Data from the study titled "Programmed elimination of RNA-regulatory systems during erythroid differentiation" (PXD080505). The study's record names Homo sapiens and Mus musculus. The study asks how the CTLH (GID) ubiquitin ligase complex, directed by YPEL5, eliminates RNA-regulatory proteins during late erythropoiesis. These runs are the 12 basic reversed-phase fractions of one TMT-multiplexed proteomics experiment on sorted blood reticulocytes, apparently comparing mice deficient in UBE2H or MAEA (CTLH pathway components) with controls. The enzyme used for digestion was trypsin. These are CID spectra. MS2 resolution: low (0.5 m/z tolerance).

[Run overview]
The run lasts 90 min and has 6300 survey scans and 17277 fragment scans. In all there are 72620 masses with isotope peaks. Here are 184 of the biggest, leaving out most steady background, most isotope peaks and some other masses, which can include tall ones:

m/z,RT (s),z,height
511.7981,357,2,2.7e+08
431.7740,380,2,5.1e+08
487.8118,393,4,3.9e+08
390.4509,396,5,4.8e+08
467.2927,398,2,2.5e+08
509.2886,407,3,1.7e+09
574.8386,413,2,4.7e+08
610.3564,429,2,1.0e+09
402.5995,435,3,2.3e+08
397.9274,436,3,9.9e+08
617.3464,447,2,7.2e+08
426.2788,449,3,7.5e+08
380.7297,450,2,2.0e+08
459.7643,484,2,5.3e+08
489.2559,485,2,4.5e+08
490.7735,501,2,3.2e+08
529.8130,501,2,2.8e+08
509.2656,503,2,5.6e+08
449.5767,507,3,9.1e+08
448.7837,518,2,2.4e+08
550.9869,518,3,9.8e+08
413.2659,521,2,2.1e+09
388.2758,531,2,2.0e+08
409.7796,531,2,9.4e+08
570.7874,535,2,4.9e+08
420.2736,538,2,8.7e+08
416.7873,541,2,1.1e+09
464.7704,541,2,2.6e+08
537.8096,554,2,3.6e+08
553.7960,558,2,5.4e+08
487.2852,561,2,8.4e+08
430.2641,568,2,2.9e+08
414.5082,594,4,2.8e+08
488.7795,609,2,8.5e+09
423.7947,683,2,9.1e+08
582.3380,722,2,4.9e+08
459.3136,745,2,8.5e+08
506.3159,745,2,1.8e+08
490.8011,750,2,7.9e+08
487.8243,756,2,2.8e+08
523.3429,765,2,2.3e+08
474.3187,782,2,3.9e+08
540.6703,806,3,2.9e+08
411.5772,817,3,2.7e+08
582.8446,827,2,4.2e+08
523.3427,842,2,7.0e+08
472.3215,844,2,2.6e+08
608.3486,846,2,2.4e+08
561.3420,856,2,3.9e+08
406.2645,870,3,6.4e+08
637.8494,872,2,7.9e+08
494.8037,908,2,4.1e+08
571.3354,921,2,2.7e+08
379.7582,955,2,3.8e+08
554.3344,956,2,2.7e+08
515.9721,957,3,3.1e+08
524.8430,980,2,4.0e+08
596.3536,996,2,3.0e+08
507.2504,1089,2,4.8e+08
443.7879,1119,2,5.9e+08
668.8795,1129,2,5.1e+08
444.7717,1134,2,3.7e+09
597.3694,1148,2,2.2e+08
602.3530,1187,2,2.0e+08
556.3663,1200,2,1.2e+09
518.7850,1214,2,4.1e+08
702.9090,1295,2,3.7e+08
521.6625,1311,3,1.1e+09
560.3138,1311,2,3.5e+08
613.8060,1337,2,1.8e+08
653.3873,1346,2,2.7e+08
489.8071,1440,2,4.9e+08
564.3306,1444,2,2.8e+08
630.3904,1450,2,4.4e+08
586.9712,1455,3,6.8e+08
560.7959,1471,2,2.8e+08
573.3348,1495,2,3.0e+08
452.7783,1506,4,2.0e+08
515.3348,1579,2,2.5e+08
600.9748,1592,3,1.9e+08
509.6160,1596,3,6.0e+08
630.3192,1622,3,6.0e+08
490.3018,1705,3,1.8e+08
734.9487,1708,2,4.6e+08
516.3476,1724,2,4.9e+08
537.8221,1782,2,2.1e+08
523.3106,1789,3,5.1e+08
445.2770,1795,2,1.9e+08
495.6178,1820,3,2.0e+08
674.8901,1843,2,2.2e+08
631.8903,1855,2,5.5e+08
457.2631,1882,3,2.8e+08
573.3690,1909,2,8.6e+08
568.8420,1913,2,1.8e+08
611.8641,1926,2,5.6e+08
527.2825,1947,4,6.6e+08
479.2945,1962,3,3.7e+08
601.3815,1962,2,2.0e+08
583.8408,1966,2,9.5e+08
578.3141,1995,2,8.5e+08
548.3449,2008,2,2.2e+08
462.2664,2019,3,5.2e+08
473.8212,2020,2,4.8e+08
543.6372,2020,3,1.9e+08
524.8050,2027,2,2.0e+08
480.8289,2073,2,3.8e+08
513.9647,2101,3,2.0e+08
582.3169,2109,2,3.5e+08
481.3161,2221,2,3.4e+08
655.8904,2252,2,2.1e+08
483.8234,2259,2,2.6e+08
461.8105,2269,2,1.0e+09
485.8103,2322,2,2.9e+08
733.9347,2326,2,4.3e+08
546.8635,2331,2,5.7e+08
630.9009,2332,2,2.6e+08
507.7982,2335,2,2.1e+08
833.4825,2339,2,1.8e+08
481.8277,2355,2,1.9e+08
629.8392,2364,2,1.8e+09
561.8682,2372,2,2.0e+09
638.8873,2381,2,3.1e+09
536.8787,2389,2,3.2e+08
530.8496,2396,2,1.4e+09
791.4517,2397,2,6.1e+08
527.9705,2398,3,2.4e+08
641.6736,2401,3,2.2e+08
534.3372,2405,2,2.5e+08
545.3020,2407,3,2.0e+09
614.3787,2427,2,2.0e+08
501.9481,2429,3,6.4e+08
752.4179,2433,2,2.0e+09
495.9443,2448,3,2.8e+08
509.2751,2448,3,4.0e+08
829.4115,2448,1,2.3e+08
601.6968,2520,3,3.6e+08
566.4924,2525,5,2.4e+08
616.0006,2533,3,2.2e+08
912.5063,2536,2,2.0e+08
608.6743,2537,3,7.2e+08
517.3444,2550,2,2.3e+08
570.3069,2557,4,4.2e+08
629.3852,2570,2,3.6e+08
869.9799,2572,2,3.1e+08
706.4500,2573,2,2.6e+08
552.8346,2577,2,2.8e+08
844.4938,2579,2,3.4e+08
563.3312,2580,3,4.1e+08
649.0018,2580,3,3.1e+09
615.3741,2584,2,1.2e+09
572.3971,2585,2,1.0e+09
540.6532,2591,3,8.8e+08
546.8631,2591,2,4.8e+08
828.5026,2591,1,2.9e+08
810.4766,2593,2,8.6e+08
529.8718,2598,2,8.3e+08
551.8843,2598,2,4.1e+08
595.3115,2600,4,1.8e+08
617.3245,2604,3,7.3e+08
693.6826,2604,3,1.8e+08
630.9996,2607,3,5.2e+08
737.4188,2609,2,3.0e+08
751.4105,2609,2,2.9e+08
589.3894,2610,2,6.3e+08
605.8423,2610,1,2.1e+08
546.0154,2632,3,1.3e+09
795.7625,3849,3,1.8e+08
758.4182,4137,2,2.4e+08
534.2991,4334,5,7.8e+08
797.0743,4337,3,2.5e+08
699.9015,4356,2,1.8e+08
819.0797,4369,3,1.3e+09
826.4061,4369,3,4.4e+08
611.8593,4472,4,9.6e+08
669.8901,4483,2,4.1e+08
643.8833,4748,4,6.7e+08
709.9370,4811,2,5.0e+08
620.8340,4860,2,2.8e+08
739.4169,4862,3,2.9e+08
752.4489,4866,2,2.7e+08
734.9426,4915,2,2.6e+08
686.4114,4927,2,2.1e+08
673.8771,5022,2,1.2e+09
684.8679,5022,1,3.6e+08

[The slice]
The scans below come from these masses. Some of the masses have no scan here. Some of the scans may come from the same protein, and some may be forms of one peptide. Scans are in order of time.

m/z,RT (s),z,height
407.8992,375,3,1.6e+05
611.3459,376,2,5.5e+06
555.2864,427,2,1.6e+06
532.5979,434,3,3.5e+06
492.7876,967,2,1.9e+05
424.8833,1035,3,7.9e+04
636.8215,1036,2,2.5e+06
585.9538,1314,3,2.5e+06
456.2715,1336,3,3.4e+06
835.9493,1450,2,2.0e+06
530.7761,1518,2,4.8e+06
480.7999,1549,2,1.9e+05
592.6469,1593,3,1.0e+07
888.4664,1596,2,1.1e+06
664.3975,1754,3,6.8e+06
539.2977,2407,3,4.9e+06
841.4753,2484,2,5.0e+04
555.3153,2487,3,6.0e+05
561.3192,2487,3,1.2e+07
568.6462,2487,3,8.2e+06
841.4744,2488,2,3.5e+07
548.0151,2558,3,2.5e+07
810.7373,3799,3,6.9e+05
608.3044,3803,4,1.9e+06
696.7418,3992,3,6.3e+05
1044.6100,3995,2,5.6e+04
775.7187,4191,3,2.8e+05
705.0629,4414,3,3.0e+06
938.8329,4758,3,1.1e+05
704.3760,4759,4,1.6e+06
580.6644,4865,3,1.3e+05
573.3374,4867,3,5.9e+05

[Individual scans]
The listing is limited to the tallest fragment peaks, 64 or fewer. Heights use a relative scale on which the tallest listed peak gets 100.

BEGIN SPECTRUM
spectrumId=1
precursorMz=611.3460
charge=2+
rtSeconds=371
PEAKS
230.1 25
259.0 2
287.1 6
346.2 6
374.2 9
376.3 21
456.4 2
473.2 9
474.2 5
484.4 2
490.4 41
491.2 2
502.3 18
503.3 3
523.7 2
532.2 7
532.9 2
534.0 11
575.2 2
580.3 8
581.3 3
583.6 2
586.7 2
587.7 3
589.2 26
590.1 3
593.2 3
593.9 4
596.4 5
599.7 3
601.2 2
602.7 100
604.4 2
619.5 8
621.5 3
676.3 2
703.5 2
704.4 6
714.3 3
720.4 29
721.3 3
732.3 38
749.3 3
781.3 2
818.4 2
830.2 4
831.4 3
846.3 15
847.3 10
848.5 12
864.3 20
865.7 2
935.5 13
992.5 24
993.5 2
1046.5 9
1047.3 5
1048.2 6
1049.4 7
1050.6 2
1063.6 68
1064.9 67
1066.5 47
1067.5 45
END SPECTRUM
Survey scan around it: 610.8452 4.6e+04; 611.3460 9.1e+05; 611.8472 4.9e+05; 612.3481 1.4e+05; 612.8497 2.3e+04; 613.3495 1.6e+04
Candidates:
  [+229.1629]-GSQTENK[+229.1629] | near certain, 99%
From: Sesquipedalian-2 (Pheta2, Q14B98)
Assigned peaks: 376.3 is y1+ | 490.4 is y2+ | 619.5 is y3+ | 720.4 is y4+ | 848.5 is y5+ | 935.5 is y6+ | 287.1 is b1+ | 374.2 is b2+ | 502.3 is b3+ | 732.3 is b5+ | 473.2 is y2-NH3+ | 484.4 is b3-H2O+ | 714.3 is b5-H2O+ | 346.2 is a2+ | 704.4 is a5+ | 818.4 is a6+ | 602.7 is p-H2O++ | 491.2 is y2+ M+1 | 503.3 is b3+ M+1 | 721.3 is y4+ M+1

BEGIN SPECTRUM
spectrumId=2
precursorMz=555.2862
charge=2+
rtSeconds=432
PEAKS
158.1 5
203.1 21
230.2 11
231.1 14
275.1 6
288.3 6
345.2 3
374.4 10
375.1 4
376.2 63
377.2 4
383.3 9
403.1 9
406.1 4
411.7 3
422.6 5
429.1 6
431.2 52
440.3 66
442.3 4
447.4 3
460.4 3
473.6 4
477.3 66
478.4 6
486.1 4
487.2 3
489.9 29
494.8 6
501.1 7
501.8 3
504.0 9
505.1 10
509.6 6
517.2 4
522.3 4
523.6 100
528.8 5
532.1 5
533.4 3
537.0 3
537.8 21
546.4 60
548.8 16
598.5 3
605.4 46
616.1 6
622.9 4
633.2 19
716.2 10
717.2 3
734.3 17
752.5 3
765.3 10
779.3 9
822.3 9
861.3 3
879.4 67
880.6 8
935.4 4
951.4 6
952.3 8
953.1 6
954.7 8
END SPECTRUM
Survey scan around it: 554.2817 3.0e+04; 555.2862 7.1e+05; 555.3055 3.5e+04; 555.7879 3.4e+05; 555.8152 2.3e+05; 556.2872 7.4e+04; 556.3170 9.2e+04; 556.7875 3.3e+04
Candidates:
  MVGGC[+57.0215]QTK[+229.1629] | near certain, 99%
From: Leucine-rich repeat-containing protein 47 (Lrrc47, Q505F5)
Assigned peaks: 376.2 is y1+ | 477.3 is y2+ | 605.4 is y3+ | 765.3 is y4+ | 383.3 is y4++ | 411.7 is y5++ | 879.4 is y6+ | 440.3 is y6++ | 489.9 is y7++ | 231.1 is b2+ | 345.2 is b4+ | 505.1 is b5+ | 633.2 is b6+ | 734.3 is b7+ | 374.4 is y4-H2O++ | 431.2 is y6-H2O++ | 716.2 is b7-H2O+ | 203.1 is a2+ | 546.4 is p-H2O++ | 377.2 is y1+ M+1 | 478.4 is y2+ M+1

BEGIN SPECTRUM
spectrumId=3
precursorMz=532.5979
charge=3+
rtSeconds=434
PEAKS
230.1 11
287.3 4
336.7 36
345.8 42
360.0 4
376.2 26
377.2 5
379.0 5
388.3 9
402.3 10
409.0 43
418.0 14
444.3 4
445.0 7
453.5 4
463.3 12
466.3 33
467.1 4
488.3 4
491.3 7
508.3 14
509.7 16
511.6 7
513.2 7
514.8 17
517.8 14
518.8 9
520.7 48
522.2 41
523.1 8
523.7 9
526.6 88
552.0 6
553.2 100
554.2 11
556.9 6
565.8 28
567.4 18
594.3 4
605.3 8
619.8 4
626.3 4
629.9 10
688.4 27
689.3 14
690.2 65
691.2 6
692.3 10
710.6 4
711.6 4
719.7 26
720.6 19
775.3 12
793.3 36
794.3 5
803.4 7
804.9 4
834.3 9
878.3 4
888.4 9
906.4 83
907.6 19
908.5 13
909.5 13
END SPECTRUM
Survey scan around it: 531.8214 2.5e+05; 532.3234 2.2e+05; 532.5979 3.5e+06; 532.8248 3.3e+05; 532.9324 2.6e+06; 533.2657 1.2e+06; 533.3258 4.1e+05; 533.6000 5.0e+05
Candidates:
  [+229.1629]-QC[+57.0215]SSTLHSGAYR | near certain, 99%
From: MICAL-like protein 2 (Micall2, Q3TN34)
Assigned peaks: 409.0 is y3+ | 466.3 is y4+ | 553.2 is y5+ | 690.2 is y6+ | 345.8 is y6++ | 803.4 is y7+ | 402.3 is y7++ | 619.8 is y11++ | 605.3 is b3+ | 692.3 is b4+ | 793.3 is b5+ | 906.4 is b6+ | 522.2 is b7++ | 565.8 is b8++ | 594.3 is b9++ | 629.9 is b10++ | 775.3 is b5-H2O+ | 526.6 is p-H2O+++ | 467.1 is y4+ M+1 | 554.2 is y5+ M+1 | 691.2 is y6+ M+1 | 794.3 is b5+ M+1 | 907.6 is b6+ M+1

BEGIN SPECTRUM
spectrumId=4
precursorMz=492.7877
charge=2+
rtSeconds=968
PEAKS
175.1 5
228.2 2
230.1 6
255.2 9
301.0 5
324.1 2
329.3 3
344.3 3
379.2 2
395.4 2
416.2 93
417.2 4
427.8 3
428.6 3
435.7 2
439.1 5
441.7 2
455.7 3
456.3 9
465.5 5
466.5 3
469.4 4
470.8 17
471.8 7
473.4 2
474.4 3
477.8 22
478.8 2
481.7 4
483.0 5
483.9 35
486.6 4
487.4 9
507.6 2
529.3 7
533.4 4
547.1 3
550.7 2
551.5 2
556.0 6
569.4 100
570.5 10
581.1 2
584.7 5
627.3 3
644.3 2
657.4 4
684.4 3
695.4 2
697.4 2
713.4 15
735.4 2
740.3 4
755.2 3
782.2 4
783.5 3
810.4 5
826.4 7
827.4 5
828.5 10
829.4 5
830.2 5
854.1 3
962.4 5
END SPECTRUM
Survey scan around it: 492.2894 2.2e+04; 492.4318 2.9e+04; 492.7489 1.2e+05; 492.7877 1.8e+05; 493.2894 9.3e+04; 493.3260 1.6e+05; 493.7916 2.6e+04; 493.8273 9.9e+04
Candidates:
  [+229.1629]-ADLPSPR | very likely, 90%
From: Kelch-like protein 25 (Klhl25, Q8R2P1) (or a close relative)
Assigned peaks: 175.1 is y1+ | 456.3 is y4+ | 569.4 is y5+ | 684.4 is y6+ | 416.2 is b2+ | 529.3 is b3+ | 713.4 is b5+ | 810.4 is b6+ | 255.2 is y2-NH3+ | 695.4 is b5-H2O+ | 483.9 is p-H2O++ | 417.2 is b2+ M+1 | 570.5 is y5+ M+1

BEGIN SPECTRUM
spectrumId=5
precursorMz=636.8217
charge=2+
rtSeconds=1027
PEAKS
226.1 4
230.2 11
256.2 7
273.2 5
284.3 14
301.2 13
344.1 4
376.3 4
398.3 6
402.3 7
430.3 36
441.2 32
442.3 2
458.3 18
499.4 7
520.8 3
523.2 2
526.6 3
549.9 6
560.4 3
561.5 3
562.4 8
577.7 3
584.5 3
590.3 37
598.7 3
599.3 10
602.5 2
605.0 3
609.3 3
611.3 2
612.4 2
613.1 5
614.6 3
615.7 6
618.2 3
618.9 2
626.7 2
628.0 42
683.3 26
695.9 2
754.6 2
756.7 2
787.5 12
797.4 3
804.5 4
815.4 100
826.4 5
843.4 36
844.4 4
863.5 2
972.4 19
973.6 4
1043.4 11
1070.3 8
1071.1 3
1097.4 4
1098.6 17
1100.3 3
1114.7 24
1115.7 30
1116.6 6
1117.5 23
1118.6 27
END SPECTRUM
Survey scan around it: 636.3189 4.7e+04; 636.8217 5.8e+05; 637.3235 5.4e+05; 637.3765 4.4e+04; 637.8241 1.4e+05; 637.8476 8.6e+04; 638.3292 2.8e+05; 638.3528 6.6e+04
Candidates:
  [+229.1629]-AEC[+57.0215]PQPWR | very likely, 95%
From: Kelch-like protein 25 (Klhl25, Q8R2P1)
Assigned peaks: 458.3 is y3+ | 683.3 is y5+ | 843.4 is y6+ | 972.4 is y7+ | 301.2 is b1+ | 430.3 is b2+ | 590.3 is b3+ | 815.4 is b5+ | 1098.6 is b7+ | 826.4 is y6-NH3+ | 797.4 is b5-H2O+ | 273.2 is a1+ | 402.3 is a2+ | 562.4 is a3+ | 787.5 is a5+ | 628.0 is p-H2O++ | 844.4 is y6+ M+1 | 973.6 is y7+ M+1

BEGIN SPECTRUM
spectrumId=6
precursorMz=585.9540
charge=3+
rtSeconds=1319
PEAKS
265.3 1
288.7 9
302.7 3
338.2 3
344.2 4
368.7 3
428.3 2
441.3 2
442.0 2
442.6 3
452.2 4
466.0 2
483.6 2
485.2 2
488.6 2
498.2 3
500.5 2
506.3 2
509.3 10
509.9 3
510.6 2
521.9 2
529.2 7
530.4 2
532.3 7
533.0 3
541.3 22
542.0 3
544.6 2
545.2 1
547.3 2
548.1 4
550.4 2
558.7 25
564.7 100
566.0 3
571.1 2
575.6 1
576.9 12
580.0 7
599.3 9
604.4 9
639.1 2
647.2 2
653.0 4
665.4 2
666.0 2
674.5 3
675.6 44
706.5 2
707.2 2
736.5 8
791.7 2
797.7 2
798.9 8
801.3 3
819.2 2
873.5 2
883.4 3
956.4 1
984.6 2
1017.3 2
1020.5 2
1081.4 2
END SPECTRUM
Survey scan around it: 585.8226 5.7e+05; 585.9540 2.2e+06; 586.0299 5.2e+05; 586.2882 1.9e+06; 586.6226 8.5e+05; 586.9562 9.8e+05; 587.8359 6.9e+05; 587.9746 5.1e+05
Candidates:
  [+229.1629]-NPYAPTM[+15.9949]HFNYR | near certain, 99%
From: Oxygen-dependent coproporphyrinogen-III oxidase, mitochondrial (Cpox, P36552)
Assigned peaks: 338.2 is y2+ | 452.2 is y3+ | 599.3 is y4+ | 736.5 is y5+ | 368.7 is y5++ | 883.4 is y6+ | 984.6 is y7+ | 541.3 is y8++ | 576.9 is y9++ | 344.2 is b1+ | 441.3 is b2+ | 604.4 is b3+ | 675.6 is b4+ | 873.5 is b6+ | 1020.5 is b7+ | 653.0 is b9++

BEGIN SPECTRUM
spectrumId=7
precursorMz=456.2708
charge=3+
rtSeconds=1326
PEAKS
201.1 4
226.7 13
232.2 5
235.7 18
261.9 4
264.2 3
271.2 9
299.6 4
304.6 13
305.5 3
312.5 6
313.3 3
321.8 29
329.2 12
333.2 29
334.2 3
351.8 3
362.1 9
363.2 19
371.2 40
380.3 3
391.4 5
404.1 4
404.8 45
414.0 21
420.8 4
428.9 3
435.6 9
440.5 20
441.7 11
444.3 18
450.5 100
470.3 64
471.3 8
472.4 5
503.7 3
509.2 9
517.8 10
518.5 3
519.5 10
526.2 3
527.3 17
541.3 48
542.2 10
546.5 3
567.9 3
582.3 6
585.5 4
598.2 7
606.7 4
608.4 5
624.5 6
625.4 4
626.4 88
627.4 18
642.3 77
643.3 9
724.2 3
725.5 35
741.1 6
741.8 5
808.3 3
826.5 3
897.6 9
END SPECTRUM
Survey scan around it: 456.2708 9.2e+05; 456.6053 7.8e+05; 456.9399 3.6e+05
Candidates:
  [+229.1629]-VPTVVTAHTGR | near certain, 99%
From: MICAL-like protein 2 (Micall2, Q3TN34)
Assigned peaks: 232.2 is y2+ | 333.2 is y3+ | 470.3 is y4+ | 235.7 is y4++ | 541.3 is y5+ | 271.2 is y5++ | 642.3 is y6+ | 321.8 is y6++ | 371.2 is y7++ | 420.8 is y8++ | 329.2 is b1+ | 527.3 is b3+ | 626.4 is b4+ | 725.5 is b5+ | 363.2 is b5++ | 826.5 is b6+ | 414.0 is b6++ | 897.6 is b7+ | 517.8 is b8++ | 362.1 is y7-H2O++ | 608.4 is b4-H2O+ | 404.8 is b6-H2O++ | 440.5 is b7-H2O++ | 450.5 is p-H2O+++ | 542.2 is y5+ M+1 | 627.4 is b4+ M+1 | 643.3 is y6+ M+1

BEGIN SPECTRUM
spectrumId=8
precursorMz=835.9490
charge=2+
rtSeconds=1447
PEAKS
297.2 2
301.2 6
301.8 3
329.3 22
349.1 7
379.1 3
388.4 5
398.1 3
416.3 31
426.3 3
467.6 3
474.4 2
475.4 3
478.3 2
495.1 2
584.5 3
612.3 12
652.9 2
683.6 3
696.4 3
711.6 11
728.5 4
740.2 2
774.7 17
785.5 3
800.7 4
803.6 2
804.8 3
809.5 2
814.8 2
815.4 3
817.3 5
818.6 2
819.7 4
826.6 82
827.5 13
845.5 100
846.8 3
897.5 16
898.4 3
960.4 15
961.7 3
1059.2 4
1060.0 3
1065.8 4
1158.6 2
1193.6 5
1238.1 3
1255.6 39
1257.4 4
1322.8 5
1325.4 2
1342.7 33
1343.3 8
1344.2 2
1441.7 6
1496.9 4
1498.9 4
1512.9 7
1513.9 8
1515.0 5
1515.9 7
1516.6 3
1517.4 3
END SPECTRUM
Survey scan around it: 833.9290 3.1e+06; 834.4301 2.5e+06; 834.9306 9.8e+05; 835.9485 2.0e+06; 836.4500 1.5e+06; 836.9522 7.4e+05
Candidates:
  [+229.1629]-VSPVVDAPAQESSR | near certain, 99%
From: MICAL-like protein 2 (Micall2, Q3TN34)
Assigned peaks: 349.1 is y3+ | 478.3 is y4+ | 774.7 is y7+ | 845.5 is y8+ | 960.4 is y9+ | 1158.6 is y11+ | 1255.6 is y12+ | 1342.7 is y13+ | 329.3 is b1+ | 416.3 is b2+ | 612.3 is b4+ | 711.6 is b5+ | 826.6 is b6+ | 897.5 is b7+ | 1065.8 is b9+ | 1193.6 is b10+ | 1322.8 is b11+ | 1496.9 is b13+ | 301.2 is a1+ | 388.4 is a2+ | 584.5 is a4+ | 683.6 is a5+ | 827.5 is b6+ M+1 | 898.4 is b7+ M+1

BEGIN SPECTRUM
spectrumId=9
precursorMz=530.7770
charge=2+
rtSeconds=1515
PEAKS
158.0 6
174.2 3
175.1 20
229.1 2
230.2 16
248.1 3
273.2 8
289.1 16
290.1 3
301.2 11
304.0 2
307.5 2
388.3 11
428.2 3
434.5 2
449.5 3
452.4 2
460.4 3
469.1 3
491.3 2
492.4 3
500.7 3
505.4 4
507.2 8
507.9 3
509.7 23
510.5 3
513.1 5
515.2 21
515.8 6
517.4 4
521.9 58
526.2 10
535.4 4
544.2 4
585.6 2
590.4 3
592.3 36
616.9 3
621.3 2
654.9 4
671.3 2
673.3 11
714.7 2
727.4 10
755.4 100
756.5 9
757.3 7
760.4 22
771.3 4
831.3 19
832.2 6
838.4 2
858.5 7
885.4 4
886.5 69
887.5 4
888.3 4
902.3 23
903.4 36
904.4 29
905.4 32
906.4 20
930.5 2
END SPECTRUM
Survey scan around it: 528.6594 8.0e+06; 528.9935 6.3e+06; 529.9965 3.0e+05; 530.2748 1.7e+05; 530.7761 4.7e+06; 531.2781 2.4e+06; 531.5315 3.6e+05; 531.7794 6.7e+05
Candidates:
  [+229.1629]-ASFGYMR | near certain, 99%
From: Sesquipedalian-2 (Pheta2, Q14B98)
Assigned peaks: 175.1 is y1+ | 469.1 is y3+ | 526.2 is y4+ | 673.3 is y5+ | 760.4 is y6+ | 301.2 is b1+ | 388.3 is b2+ | 535.4 is b3+ | 592.3 is b4+ | 755.4 is b5+ | 886.5 is b6+ | 158.0 is y1-NH3+ | 289.1 is y2-NH3+ | 517.4 is b3-H2O+ | 273.2 is a1+ | 858.5 is a6+ | 521.9 is p-H2O++ | 756.5 is b5+ M+1 | 887.5 is b6+ M+1

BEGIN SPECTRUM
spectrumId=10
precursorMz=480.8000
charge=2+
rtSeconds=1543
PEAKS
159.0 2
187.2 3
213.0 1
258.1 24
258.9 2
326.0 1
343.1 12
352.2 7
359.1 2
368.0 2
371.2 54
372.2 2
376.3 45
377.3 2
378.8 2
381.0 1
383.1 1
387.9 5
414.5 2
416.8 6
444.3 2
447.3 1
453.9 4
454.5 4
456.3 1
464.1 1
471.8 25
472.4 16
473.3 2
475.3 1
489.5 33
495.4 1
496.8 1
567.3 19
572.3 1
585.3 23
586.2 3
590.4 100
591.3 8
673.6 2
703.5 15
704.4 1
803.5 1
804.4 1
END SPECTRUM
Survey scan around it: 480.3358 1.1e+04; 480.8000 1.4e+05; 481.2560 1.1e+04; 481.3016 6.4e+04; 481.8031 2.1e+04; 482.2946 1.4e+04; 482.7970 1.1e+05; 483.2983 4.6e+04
Candidates:
  DAAITLK[+229.1629] | near certain, 99%
From: Rho GTPase-activating protein 1 (Arhgap1, Q5FWK3)
Assigned peaks: 376.3 is y1+ | 489.5 is y2+ | 590.4 is y3+ | 703.5 is y4+ | 352.2 is y4++ | 387.9 is y5++ | 187.2 is b2+ | 258.1 is b3+ | 371.2 is b4+ | 585.3 is b6+ | 454.5 is b5-H2O+ | 567.3 is b6-H2O+ | 343.1 is a4+ or y4-H2O++ | 471.8 is p-H2O++ | 372.2 is b4+ M+1 | 377.3 is y1+ M+1 | 586.2 is b6+ M+1 | 591.3 is y3+ M+1 | 704.4 is y4+ M+1

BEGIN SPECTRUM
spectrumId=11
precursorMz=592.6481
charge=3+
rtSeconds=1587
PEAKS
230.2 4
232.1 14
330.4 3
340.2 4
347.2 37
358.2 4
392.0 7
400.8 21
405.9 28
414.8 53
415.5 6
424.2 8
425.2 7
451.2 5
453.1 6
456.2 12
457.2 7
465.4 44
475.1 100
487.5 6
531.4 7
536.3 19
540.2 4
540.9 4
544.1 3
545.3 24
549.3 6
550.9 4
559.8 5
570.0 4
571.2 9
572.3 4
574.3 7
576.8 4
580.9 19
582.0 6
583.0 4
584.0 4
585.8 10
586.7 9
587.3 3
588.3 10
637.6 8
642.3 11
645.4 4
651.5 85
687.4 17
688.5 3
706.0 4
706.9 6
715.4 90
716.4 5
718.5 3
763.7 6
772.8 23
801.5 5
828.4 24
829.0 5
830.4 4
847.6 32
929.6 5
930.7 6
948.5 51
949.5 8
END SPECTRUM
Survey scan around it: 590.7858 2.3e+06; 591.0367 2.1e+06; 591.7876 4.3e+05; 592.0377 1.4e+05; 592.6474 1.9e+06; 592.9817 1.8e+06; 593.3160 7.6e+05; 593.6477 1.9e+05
Candidates:
  K[+229.1629]EGGGGITC[+57.0215]VLQDGR | very likely, 95%
From: Oxygen-dependent coproporphyrinogen-III oxidase, mitochondrial (Cpox, P36552)
Assigned peaks: 232.1 is y2+ | 347.2 is y3+ | 588.3 is y5+ | 687.4 is y6+ | 847.6 is y7+ | 424.2 is y7++ | 948.5 is y8+ | 531.4 is y9++ | 559.8 is y10++ | 645.4 is y13++ | 358.2 is b6++ | 828.4 is b7+ | 414.8 is b7++ | 929.6 is b8+ | 465.4 is b8++ | 545.3 is b9++ | 651.5 is b11++ | 772.8 is b13++ | 801.5 is b14++ | 571.2 is y5-NH3+ | 405.9 is b7-H2O++ | 456.2 is b8-H2O++ | 536.3 is b9-H2O++ | 585.8 is b10-H2O++ | 642.3 is b11-H2O++ | 475.1 is y4+ or y8++ | 715.4 is b6+ or b12++ | 572.3 is y5-NH3+ M+1 | 688.5 is y6+ M+1 | 949.5 is y8+ M+1

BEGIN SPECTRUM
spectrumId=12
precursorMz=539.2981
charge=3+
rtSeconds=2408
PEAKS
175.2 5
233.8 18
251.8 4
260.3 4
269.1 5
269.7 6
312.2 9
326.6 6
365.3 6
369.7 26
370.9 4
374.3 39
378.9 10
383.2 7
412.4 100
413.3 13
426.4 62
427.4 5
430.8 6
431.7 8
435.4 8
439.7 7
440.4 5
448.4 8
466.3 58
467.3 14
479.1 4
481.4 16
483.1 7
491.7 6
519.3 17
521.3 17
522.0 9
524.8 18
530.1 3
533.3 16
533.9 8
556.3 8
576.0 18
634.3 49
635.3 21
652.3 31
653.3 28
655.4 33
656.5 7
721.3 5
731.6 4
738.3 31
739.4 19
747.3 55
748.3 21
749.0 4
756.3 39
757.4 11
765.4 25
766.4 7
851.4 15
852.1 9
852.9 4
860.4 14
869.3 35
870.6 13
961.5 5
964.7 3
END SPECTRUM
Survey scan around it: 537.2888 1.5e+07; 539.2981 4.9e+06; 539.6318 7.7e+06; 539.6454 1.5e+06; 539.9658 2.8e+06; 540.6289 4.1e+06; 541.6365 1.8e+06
Candidates:
  [+229.1629]-YYVTIID[-18.0106]APGHR | long shot, 25%
  anything else | likely, 75%
From: Elongation factor 1-alpha 1 (Eef1a1, P10126) (or a close relative), if the peptide is right
Assigned peaks: 175.2 is y1+ | 312.2 is y2+ | 466.3 is y4+ | 233.8 is y4++ | 269.1 is y5++ | 634.3 is y6+ | 747.3 is y7+ | 374.3 is y7++ | 860.4 is y8+ | 430.8 is y8++ | 961.5 is y9+ | 481.4 is y9++ | 556.3 is b2+ | 655.4 is b3+ | 756.3 is b4+ | 378.9 is b4++ | 869.3 is b5+ | 435.4 is b5++ | 491.7 is b6++ | 576.0 is b8++ | 519.3 is y5-H2O+ | 522.0 is y10-H2O++ | 738.3 is b4-H2O+ | 851.4 is b5-H2O+ | 533.3 is p-H2O+++ | 467.3 is y4+ M+1 | 635.3 is y6+ M+1 | 656.5 is b3+ M+1 | 739.4 is b4-H2O+ M+1 | 748.3 is y7+ M+1 | 757.4 is b4+ M+1

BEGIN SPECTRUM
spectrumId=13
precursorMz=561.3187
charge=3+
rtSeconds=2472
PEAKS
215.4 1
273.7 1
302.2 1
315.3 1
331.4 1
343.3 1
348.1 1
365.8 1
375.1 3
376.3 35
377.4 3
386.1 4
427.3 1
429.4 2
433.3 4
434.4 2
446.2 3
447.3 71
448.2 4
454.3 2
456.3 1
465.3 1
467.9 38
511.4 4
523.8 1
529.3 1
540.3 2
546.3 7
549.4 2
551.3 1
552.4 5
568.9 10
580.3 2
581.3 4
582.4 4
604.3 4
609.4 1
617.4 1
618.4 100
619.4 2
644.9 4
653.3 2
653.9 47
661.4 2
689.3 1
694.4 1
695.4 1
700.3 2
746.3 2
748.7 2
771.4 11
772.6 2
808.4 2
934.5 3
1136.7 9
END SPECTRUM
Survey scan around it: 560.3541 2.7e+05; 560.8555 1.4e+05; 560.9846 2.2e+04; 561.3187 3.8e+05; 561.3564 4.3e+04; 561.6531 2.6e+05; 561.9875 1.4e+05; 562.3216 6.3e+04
Candidates:
  [+229.1629]-EVEIAYSDVAK[+229.1629] | near certain, 99%
From: Chloride intracellular channel protein 4 (Clic4, Q9QYB1)
Assigned peaks: 376.3 is y1+ | 447.3 is y2+ | 546.3 is y3+ | 661.4 is y4+ | 700.3 is b4+ | 771.4 is b5+ | 386.1 is b5++ | 934.5 is b6+ | 467.9 is b6++ | 511.4 is b7++ | 1136.7 is b8+ | 568.9 is b8++ | 618.4 is b9++ | 653.9 is b10++ | 644.9 is b10-H2O++ | 377.4 is y1+ M+1 | 448.2 is y2+ M+1 | 772.6 is b5+ M+1

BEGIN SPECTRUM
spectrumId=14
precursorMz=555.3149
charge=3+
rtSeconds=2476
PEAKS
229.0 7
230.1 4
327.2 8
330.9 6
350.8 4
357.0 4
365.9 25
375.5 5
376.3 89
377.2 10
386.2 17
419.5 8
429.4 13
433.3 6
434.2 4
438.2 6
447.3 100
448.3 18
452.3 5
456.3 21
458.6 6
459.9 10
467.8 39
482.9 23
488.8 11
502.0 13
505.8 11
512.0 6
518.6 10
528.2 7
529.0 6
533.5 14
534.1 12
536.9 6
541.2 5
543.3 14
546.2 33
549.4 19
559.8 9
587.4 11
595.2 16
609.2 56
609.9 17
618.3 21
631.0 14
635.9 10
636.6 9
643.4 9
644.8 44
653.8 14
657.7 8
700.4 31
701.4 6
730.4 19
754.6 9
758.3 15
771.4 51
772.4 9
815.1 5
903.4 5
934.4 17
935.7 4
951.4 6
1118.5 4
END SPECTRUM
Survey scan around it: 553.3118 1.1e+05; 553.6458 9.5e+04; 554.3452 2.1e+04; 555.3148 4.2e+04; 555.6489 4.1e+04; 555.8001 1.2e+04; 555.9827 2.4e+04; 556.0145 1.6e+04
Relative to scan 13, the neutral mass is about 18.01 Da lighter. The peaks in common include scan 13's b4+, b5+, b5++, b6+, b6++, y1+, y2+ and y3+. Shifted by that mass, divided by the ion's charge: that scan's b8+ to 1118.5, b8++ to 559.8, b9++ to 609.2, b10++ to 644.8.
Candidates:
  [+229.1629]-EVEIAYS[-18.0106]DVAK[+229.1629] | toss-up, 55%
  [+229.1629]-EVEIAYSD[-18.0106]VAK[+229.1629] | long shot, 35%
From: Chloride intracellular channel protein 4 (Clic4, Q9QYB1)
Assigned peaks, assuming the first: 376.3 is y1+ | 447.3 is y2+ | 546.2 is y3+ | 730.4 is y5+ | 365.9 is y5++ | 482.9 is y7++ | 653.8 is y10++ | 587.4 is b3+ | 700.4 is b4+ | 771.4 is b5+ | 386.2 is b5++ | 934.4 is b6+ | 467.8 is b6++ | 1118.5 is b8+ | 559.8 is b8++ | 609.2 is b9++ | 644.8 is b10++ | 528.2 is y3-H2O+ | 643.4 is y4-H2O+ | 438.2 is y6-H2O++ | 635.9 is b10-H2O++ | 549.4 is p-H2O+++ | 377.2 is y1+ M+1 | 448.3 is y2+ M+1 | 701.4 is b4+ M+1 | 772.4 is b5+ M+1

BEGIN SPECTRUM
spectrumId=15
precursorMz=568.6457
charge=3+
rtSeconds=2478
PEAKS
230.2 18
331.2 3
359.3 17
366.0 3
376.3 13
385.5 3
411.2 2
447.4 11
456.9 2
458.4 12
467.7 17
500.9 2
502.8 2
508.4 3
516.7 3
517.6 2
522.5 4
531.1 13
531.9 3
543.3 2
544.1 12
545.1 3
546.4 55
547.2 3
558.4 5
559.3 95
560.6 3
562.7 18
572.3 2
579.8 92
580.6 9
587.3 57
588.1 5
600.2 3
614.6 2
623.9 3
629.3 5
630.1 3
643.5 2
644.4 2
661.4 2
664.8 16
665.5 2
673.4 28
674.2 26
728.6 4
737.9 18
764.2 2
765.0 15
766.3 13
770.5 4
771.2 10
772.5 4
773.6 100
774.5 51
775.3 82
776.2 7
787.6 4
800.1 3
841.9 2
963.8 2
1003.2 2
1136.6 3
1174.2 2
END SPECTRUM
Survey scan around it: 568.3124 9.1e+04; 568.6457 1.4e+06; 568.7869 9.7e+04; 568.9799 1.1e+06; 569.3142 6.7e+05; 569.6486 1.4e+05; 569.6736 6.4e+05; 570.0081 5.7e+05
Compared with scan 13, this peptide measures about 21.98 Da heavier. Recurring here: scan 13's b5+, y1+, y2+ and y3+. Shifted by that mass, divided by the ion's charge: scan 13's b8++ to 579.8.
Candidates:
  [+229.1629]-EVEIAYSDVAK[+229.1629] with a sodium ion in place of a proton (+21.982 Da) (unlocalised) | very likely, 90%
From: Chloride intracellular channel protein 4 (Clic4, Q9QYB1)
Assigned peaks: 376.3 is y1+ | 447.4 is y2+ | 546.4 is y3+ | 770.5 is y5+ | 623.9 is y9++ | 673.4 is y10++ | 359.3 is b1+ | 458.4 is b2+ | 587.3 is b3+ | 771.2 is b5+ | 579.8 is b8++ | 331.2 is a1+ | 467.7 is b6++ or y6++ | 559.3 is a3+ or y8++ | 562.7 is p-H2O+++ | 547.2 is y3+ M+1 | 588.1 is b3+ M+1

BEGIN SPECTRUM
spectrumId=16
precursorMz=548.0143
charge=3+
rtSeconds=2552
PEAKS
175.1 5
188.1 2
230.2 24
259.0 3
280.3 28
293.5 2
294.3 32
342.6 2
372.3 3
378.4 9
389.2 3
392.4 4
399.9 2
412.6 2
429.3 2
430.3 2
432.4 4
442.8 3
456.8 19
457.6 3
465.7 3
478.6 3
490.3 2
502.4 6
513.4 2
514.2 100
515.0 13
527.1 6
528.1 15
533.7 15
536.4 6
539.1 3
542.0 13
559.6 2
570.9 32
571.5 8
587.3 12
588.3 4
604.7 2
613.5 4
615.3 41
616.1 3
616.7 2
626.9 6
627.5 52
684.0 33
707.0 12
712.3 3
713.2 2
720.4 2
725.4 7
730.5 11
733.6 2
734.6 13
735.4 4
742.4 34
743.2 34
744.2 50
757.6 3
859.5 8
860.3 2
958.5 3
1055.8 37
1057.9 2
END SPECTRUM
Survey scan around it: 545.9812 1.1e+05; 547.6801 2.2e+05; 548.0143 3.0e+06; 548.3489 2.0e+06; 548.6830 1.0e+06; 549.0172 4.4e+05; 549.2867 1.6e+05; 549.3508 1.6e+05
Candidates:
  [+229.1629]-K[+229.1629]PVEDIILTR | near certain, 99%
From: Gamma-tubulin complex component 2 (Tubgcp2, Q921G8)
Assigned peaks: 175.1 is y1+ | 389.2 is y3+ | 502.4 is y4+ | 615.3 is y5+ | 730.5 is y6+ | 859.5 is y7+ | 430.3 is y7++ | 958.5 is y8+ | 1055.8 is y9+ | 528.1 is y9++ | 587.3 is b1+ | 294.3 is b1++ | 392.4 is b3++ | 456.8 is b4++ | 514.2 is b5++ | 570.9 is b6++ | 627.5 is b7++ | 684.0 is b8++ | 734.6 is b9++ | 259.0 is y2-NH3+ | 542.0 is p-H2O+++ | 588.3 is b1+ M+1 | 860.3 is y7+ M+1

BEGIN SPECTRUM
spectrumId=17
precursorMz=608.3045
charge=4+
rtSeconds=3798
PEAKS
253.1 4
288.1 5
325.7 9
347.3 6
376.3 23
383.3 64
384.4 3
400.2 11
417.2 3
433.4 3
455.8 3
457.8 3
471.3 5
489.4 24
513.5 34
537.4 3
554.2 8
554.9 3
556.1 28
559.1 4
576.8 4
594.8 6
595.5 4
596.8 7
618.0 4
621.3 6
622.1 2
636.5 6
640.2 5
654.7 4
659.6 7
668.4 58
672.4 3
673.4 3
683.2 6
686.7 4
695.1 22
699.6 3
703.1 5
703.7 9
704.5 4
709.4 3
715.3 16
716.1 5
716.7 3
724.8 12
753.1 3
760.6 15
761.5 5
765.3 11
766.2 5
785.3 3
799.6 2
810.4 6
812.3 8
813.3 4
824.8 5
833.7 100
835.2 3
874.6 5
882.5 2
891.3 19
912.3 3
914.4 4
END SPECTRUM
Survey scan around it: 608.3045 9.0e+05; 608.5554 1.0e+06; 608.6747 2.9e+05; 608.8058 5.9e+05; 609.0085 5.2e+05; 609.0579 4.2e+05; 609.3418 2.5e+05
Candidates:
  [+229.1629]-GIIHDPYSEFMVEEHELR | near certain, 99%
From: Gamma-tubulin complex component 2 (Tubgcp2, Q921G8)
Assigned peaks: 288.1 is y2+ | 417.2 is y3+ | 554.2 is y4+ | 683.2 is y5+ | 812.3 is y6+ | 703.7 is y11++ | 833.7 is y13++ | 556.1 is y13+++ | 891.3 is y14++ | 400.2 is b2+ | 325.7 is b4++ | 765.3 is b5+ | 383.3 is b5++ | 695.1 is b10++ | 760.6 is b11++ | 513.5 is b7++ or b3+ | 715.3 is b16+++ or y17+++ | 766.2 is b5+ M+1 | 813.3 is y6+ M+1

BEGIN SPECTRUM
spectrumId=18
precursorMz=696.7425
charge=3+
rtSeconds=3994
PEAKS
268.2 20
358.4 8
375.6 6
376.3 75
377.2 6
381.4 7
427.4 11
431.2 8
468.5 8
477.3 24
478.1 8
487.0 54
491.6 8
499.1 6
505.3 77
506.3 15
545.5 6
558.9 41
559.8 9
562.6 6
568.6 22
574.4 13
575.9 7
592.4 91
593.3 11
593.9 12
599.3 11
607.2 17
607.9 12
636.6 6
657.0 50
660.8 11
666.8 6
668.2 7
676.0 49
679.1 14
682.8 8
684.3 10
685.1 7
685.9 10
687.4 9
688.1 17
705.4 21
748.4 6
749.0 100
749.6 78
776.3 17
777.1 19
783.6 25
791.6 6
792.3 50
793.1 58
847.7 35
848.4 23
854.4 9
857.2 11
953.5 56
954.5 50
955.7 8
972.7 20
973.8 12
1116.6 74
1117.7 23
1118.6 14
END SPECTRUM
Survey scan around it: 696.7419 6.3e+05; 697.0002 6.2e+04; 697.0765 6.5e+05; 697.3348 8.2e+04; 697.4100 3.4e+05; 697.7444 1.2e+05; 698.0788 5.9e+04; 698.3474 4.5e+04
Candidates:
  [+229.1629]-QLQSPAVYPVALSEK[+229.1629] | near certain, 99%
From: Nicotinate phosphoribosyltransferase (Naprt, Q8CC86)
Assigned peaks: 376.3 is y1+ | 505.3 is y2+ | 592.4 is y3+ | 705.4 is y4+ | 972.7 is y7+ | 487.0 is y7++ | 568.6 is y8++ | 854.4 is b6+ | 953.5 is b7+ | 477.3 is b7++ | 1116.6 is b8+ | 558.9 is b8++ | 607.2 is b9++ | 657.0 is b10++ | 749.0 is b12++ | 792.3 is b13++ | 574.4 is y3-H2O+ | 687.4 is y4-H2O+ | 468.5 is b7-H2O++ | 783.6 is b13-H2O++ or b5+ | 857.2 is b14++ or y14-H2O++ | 377.2 is y1+ M+1 | 506.3 is y2+ M+1 | 593.3 is y3+ M+1 | 973.8 is y7+ M+1 | 1117.7 is b8+ M+1

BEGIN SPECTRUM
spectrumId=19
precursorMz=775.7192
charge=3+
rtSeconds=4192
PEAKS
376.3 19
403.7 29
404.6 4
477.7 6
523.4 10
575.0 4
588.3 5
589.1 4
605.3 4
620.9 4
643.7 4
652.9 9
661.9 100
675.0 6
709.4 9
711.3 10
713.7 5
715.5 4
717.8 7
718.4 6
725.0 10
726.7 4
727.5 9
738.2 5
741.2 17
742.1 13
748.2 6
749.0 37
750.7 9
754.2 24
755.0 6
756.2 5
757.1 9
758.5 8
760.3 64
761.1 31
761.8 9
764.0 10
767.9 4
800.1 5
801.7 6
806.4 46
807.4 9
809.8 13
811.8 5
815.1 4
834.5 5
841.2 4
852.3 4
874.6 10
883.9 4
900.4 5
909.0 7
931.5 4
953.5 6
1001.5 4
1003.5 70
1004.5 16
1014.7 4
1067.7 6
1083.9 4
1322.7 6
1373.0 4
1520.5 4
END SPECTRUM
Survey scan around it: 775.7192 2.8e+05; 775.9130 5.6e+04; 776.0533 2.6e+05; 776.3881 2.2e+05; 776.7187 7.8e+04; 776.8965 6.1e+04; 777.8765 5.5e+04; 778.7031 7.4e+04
Candidates:
  [+229.1629]-NGDNMLEPSANM[+15.9949]PWFK[+229.1629] | near certain, 99%
From: Elongation factor 1-alpha 1 (Eef1a1, P10126) (or a close relative)
Assigned peaks: 376.3 is y1+ | 523.4 is y2+ | 709.4 is y3+ | 806.4 is y4+ | 403.7 is y4++ | 953.5 is y5+ | 1067.7 is y6+ | 1322.7 is y9+ | 661.9 is y9++ | 726.7 is y10++ | 874.6 is b6+ | 1003.5 is b7+ | 760.3 is b12++ | 652.9 is y9-H2O++ | 620.9 is b10-H2O++ | 807.4 is y4+ M+1 | 1004.5 is b7+ M+1

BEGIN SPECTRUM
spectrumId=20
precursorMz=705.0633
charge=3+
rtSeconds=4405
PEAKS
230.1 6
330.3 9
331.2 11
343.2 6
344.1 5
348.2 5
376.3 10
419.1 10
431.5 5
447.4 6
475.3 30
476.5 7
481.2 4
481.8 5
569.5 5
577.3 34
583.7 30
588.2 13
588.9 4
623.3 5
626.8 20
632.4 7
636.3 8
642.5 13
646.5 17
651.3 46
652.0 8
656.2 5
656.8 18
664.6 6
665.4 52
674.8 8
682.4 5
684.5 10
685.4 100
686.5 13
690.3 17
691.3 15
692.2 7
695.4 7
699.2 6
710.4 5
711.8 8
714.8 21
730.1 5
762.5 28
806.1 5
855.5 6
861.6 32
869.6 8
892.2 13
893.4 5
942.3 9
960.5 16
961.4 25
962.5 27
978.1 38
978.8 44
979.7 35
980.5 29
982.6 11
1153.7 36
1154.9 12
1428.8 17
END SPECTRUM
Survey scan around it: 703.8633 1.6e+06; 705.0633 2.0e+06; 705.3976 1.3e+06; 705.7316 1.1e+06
Candidates: unknown

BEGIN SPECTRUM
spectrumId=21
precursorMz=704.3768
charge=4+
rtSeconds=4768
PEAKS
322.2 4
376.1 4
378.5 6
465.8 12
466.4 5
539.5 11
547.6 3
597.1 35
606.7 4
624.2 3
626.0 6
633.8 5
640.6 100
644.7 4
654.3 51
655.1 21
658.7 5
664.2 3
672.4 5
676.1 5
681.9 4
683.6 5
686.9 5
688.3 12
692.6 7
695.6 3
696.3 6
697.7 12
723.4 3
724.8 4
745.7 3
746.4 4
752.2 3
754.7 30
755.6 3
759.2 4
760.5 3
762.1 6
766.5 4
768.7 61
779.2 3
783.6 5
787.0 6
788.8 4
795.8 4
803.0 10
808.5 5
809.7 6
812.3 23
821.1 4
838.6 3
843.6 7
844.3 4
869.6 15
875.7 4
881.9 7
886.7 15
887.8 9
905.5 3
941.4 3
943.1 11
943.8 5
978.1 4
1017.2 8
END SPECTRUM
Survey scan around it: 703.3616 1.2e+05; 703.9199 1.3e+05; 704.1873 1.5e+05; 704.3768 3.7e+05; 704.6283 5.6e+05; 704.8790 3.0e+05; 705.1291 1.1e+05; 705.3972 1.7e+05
Candidates:
  [+229.1629]-RGIGGIFFDDLDSPSK[+229.1629]EEAFR | near certain, 99%
From: Oxygen-dependent coproporphyrinogen-III oxidase, mitochondrial (Cpox, P36552)
Assigned peaks: 322.2 is y2+ | 640.6 is y9++ | 697.7 is y10++ | 754.7 is y11++ | 869.6 is y13++ | 943.1 is y14++ | 783.6 is b6+ | 654.3 is b10++ | 768.7 is b12++ | 465.8 is b7++ or y10+++ | 539.5 is b8++ or b3-NH3+ | 597.1 is b9++ or y8++ | 803.0 is b13-H2O++ or y12-H2O++ | 812.3 is y12++ or b13++

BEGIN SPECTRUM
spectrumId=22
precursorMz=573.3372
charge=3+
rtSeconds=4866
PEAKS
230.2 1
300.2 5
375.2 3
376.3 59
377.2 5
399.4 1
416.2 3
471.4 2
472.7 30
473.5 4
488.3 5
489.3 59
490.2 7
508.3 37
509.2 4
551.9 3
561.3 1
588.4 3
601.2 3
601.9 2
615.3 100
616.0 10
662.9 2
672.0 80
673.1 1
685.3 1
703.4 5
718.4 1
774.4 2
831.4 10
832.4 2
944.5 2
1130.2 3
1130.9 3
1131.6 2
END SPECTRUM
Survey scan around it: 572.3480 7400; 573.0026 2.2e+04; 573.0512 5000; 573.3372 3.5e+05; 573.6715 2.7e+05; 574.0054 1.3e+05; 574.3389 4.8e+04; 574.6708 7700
Candidates:
  [+229.1629]-ETEEILADVLK[+229.1629] | near certain, 99%
From: Eukaryotic translation initiation factor 6 (Eif6, O55135)
Assigned peaks: 376.3 is y1+ | 489.3 is y2+ | 588.4 is y3+ | 703.4 is y4+ | 774.4 is y5+ | 718.4 is b4+ | 831.4 is b5+ | 416.2 is b5++ | 944.5 is b6+ | 472.7 is b6++ | 508.3 is b7++ | 615.3 is b9++ | 672.0 is b10++ | 377.2 is y1+ M+1 | 490.2 is y2+ M+1 | 832.4 is b5+ M+1

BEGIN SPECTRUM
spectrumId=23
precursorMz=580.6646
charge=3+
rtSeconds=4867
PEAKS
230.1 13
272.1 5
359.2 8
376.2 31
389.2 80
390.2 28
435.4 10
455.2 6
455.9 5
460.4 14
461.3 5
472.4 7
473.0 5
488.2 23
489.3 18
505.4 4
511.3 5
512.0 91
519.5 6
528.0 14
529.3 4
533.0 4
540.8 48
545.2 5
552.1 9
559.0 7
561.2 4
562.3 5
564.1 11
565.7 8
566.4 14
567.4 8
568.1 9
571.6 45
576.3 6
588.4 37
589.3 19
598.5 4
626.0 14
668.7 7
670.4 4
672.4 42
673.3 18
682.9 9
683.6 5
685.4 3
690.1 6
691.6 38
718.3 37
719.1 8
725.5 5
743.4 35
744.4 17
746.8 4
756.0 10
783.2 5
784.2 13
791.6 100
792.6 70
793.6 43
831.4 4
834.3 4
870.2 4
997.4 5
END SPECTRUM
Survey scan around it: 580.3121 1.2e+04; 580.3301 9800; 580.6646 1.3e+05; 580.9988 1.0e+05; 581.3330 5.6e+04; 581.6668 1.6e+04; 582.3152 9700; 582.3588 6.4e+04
Relative to scan 22, this peptide measures about 21.98 Da heavier. Shared peaks include scan 22's b4+, b5+, y1+, y2+ and y3+. Shifted by that mass: that scan's y4+ to 725.5.
Candidates:
  [+229.1629]-ETEEILADVLK[+229.1629] + a sodium ion in place of a proton (+21.982 Da) (site open) | very likely, 90%
From: Eukaryotic translation initiation factor 6 (Eif6, O55135)
Assigned peaks: 376.2 is y1+ | 489.3 is y2+ | 588.4 is y3+ | 725.5 is y4+ | 455.2 is y6++ | 512.0 is y7++ | 576.3 is y8++ | 691.6 is y10++ | 359.2 is b1+ | 718.3 is b4+ | 831.4 is b5+ | 561.2 is a3+ | 719.1 is b4+ M+1

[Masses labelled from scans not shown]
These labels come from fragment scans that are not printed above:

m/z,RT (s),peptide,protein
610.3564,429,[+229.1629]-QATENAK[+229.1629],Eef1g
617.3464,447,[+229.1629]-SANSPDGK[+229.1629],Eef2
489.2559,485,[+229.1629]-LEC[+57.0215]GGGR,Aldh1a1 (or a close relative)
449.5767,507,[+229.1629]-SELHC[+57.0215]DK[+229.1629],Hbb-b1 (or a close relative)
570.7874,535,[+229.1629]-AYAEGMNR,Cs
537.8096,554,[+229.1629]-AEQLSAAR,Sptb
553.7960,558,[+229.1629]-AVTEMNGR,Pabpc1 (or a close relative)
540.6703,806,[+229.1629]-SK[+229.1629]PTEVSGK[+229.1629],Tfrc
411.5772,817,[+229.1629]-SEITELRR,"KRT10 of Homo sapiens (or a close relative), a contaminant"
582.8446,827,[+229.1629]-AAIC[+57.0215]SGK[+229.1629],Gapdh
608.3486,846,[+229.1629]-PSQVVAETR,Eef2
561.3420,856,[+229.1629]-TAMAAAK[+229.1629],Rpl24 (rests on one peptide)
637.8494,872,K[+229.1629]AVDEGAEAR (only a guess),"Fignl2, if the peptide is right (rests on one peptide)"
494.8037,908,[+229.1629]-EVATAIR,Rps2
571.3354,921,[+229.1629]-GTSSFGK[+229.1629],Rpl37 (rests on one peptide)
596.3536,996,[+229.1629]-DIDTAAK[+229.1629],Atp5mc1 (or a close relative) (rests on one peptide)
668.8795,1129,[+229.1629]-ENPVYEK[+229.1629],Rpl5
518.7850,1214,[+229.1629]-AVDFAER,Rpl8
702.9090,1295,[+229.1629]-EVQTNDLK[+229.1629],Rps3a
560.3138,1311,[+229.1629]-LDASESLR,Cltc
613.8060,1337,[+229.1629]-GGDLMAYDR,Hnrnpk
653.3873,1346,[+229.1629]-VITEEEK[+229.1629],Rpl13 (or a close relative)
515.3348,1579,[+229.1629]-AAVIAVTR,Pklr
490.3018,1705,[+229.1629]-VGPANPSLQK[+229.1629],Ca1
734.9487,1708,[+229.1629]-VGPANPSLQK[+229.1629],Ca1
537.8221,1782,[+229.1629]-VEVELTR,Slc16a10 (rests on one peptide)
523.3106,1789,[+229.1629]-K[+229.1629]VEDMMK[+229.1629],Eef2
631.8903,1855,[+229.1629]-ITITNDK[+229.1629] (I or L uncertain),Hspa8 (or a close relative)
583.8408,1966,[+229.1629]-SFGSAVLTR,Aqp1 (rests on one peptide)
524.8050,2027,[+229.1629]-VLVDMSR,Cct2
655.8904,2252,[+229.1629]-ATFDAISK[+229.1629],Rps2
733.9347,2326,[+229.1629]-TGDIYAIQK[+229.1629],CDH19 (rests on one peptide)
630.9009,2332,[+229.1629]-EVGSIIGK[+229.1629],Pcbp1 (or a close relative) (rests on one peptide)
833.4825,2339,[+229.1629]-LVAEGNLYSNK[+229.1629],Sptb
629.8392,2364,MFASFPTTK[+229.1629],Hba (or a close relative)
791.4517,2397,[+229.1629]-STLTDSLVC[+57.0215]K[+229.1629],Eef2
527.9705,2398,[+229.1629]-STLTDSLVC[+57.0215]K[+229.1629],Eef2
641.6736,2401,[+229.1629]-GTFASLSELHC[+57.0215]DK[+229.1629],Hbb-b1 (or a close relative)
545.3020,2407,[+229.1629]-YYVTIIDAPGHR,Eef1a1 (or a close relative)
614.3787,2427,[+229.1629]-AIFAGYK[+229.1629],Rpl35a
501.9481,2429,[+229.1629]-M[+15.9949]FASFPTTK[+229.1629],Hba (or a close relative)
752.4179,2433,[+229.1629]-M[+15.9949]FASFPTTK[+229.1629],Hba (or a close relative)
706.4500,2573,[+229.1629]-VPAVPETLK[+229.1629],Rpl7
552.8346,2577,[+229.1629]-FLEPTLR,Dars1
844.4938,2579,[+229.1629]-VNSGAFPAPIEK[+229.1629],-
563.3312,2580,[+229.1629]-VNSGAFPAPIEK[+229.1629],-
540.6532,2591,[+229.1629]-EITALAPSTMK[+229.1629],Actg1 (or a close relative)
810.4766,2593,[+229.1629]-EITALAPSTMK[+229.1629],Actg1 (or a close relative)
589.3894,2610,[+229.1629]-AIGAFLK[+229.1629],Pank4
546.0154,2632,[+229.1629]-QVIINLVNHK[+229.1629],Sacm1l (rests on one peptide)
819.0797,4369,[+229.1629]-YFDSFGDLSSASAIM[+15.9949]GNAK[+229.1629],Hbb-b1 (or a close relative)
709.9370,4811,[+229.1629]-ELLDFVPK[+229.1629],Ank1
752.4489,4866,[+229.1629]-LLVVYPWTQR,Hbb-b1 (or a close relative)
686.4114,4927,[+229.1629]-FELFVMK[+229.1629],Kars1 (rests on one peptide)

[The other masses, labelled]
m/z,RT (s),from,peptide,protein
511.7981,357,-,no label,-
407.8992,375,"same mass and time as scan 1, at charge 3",[+229.1629]-GSQTENK[+229.1629],Pheta2
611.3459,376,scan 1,[+229.1629]-GSQTENK[+229.1629],Pheta2
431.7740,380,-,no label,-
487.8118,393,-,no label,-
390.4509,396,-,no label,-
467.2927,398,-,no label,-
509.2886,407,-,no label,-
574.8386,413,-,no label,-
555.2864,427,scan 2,MVGGC[+57.0215]QTK[+229.1629],Lrrc47
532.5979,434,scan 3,[+229.1629]-QC[+57.0215]SSTLHSGAYR,Micall2
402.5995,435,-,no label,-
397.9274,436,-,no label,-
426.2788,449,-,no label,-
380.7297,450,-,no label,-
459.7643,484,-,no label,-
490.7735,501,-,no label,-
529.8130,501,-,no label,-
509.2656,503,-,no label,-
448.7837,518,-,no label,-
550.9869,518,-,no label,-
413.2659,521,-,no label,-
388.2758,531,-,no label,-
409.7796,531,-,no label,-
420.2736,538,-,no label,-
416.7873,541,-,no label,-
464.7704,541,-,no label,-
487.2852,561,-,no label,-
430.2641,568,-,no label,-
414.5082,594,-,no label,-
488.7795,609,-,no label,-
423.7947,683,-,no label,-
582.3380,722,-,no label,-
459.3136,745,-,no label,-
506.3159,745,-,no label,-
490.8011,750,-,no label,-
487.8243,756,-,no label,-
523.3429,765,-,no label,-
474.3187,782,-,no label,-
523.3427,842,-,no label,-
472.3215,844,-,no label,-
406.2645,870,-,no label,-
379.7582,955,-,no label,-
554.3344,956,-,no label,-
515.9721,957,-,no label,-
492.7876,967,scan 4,[+229.1629]-ADLPSPR,Klhl25 (or a close relative)
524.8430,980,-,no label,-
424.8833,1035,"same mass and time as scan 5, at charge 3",[+229.1629]-AEC[+57.0215]PQPWR,Klhl25
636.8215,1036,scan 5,[+229.1629]-AEC[+57.0215]PQPWR,Klhl25
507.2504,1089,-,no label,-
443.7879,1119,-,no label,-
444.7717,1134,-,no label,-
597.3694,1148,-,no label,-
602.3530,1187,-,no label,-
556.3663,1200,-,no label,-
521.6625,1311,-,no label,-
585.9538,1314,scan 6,[+229.1629]-NPYAPTM[+15.9949]HFNYR,Cpox
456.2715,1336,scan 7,[+229.1629]-VPTVVTAHTGR,Micall2
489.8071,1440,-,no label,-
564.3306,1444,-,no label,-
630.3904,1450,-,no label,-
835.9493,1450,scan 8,[+229.1629]-VSPVVDAPAQESSR,Micall2
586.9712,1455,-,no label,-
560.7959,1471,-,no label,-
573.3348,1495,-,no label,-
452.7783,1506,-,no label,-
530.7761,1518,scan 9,[+229.1629]-ASFGYMR,Pheta2
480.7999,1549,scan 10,DAAITLK[+229.1629],Arhgap1
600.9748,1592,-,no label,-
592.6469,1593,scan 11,K[+229.1629]EGGGGITC[+57.0215]VLQDGR,Cpox
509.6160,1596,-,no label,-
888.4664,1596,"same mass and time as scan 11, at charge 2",K[+229.1629]EGGGGITC[+57.0215]VLQDGR,Cpox
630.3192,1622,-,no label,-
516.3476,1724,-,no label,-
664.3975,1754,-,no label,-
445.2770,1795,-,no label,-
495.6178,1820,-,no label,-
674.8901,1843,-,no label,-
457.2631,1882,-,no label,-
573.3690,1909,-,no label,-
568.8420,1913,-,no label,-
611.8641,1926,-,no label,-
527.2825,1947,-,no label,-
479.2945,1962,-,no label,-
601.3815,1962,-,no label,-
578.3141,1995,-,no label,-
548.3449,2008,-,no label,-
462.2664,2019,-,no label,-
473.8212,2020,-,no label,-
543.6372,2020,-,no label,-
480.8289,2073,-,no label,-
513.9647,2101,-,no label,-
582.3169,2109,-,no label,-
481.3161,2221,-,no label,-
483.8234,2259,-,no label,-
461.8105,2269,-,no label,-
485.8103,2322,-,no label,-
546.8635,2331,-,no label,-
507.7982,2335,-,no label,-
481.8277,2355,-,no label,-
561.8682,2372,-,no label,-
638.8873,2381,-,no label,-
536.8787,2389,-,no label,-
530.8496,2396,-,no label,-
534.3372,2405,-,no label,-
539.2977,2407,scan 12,[+229.1629]-YYVTIID[-18.0106]APGHR (only a guess),"Eef1a1 (or a close relative), if the peptide is right"
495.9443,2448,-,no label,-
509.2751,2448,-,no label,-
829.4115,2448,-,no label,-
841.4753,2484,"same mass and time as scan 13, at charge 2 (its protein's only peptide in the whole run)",[+229.1629]-EVEIAYSDVAK[+229.1629],Clic4 (rests on one peptide)
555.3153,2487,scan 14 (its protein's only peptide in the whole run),[+229.1629]-EVEIAYS[-18.0106]DVAK[+229.1629] (site uncertain),Clic4 (rests on one peptide)
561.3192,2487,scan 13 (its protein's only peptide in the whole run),[+229.1629]-EVEIAYSDVAK[+229.1629],Clic4 (rests on one peptide)
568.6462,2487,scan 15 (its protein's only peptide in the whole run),[+229.1629]-EVEIAYSDVAK[+229.1629] + a sodium ion in place of a proton (+21.982 Da) (site open),Clic4 (rests on one peptide)
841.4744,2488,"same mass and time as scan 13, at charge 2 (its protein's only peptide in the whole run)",[+229.1629]-EVEIAYSDVAK[+229.1629],Clic4 (rests on one peptide)
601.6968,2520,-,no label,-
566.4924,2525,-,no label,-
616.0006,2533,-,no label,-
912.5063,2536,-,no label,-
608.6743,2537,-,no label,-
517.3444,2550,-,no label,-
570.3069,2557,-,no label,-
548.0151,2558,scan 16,[+229.1629]-K[+229.1629]PVEDIILTR,Tubgcp2
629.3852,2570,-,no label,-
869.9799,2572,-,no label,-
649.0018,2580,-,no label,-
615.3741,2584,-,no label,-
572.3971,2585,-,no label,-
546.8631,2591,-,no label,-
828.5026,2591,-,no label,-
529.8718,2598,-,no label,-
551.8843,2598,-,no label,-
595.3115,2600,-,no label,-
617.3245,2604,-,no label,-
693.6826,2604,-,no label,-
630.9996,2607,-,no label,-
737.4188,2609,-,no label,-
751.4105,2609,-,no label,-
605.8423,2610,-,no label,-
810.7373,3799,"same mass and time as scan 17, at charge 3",[+229.1629]-GIIHDPYSEFMVEEHELR,Tubgcp2
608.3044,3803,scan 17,[+229.1629]-GIIHDPYSEFMVEEHELR,Tubgcp2
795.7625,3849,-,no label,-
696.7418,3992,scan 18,[+229.1629]-QLQSPAVYPVALSEK[+229.1629],Naprt
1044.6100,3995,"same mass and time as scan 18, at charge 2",[+229.1629]-QLQSPAVYPVALSEK[+229.1629],Naprt
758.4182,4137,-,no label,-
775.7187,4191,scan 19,[+229.1629]-NGDNMLEPSANM[+15.9949]PWFK[+229.1629],Eef1a1 (or a close relative)
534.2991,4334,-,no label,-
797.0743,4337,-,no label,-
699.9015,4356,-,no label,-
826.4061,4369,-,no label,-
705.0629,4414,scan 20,no label,-
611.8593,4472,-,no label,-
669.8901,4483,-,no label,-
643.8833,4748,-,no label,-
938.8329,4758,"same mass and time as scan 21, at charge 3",[+229.1629]-RGIGGIFFDDLDSPSK[+229.1629]EEAFR,Cpox
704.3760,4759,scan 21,[+229.1629]-RGIGGIFFDDLDSPSK[+229.1629]EEAFR,Cpox
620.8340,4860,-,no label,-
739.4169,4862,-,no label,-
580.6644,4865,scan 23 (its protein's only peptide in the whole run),"[+229.1629]-ETEEILADVLK[+229.1629], carrying a sodium ion in place of a proton (+21.982 Da) at an undetermined site",Eif6 (rests on one peptide)
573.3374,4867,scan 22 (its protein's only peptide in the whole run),[+229.1629]-ETEEILADVLK[+229.1629],Eif6 (rests on one peptide)
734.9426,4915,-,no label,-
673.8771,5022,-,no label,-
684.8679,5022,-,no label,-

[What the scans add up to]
- Scans 1 and 9: 2 peptides of Sesquipedalian-2 (Pheta2, Q14B98). These scans cover residues 119-125 and 248-254 of its 259 residues.
- Scans 3, 7 and 8: 3 peptides of MICAL-like protein 2 (Micall2, Q3TN34). These scans cover residues 217-228, 535-545 and 557-570 of its 1009 residues.
- Scans 4 and 5: 2 peptides of Kelch-like protein 25 (Klhl25, Q8R2P1). These scans cover residues 324-330 and 476-483 of its 589 residues. 1 of the peptides could also come from a close relative.
- Scans 6, 11 and 21: 3 peptides of Oxygen-dependent coproporphyrinogen-III oxidase, mitochondrial (Cpox, P36552). These scans cover residues 173-187, 240-251 and 321-341 of its 443 residues.
- Scans 16 and 17: 2 peptides of Gamma-tubulin complex component 2 (Tubgcp2, Q921G8). These scans cover residues 398-415 and 541-550 of its 905 residues.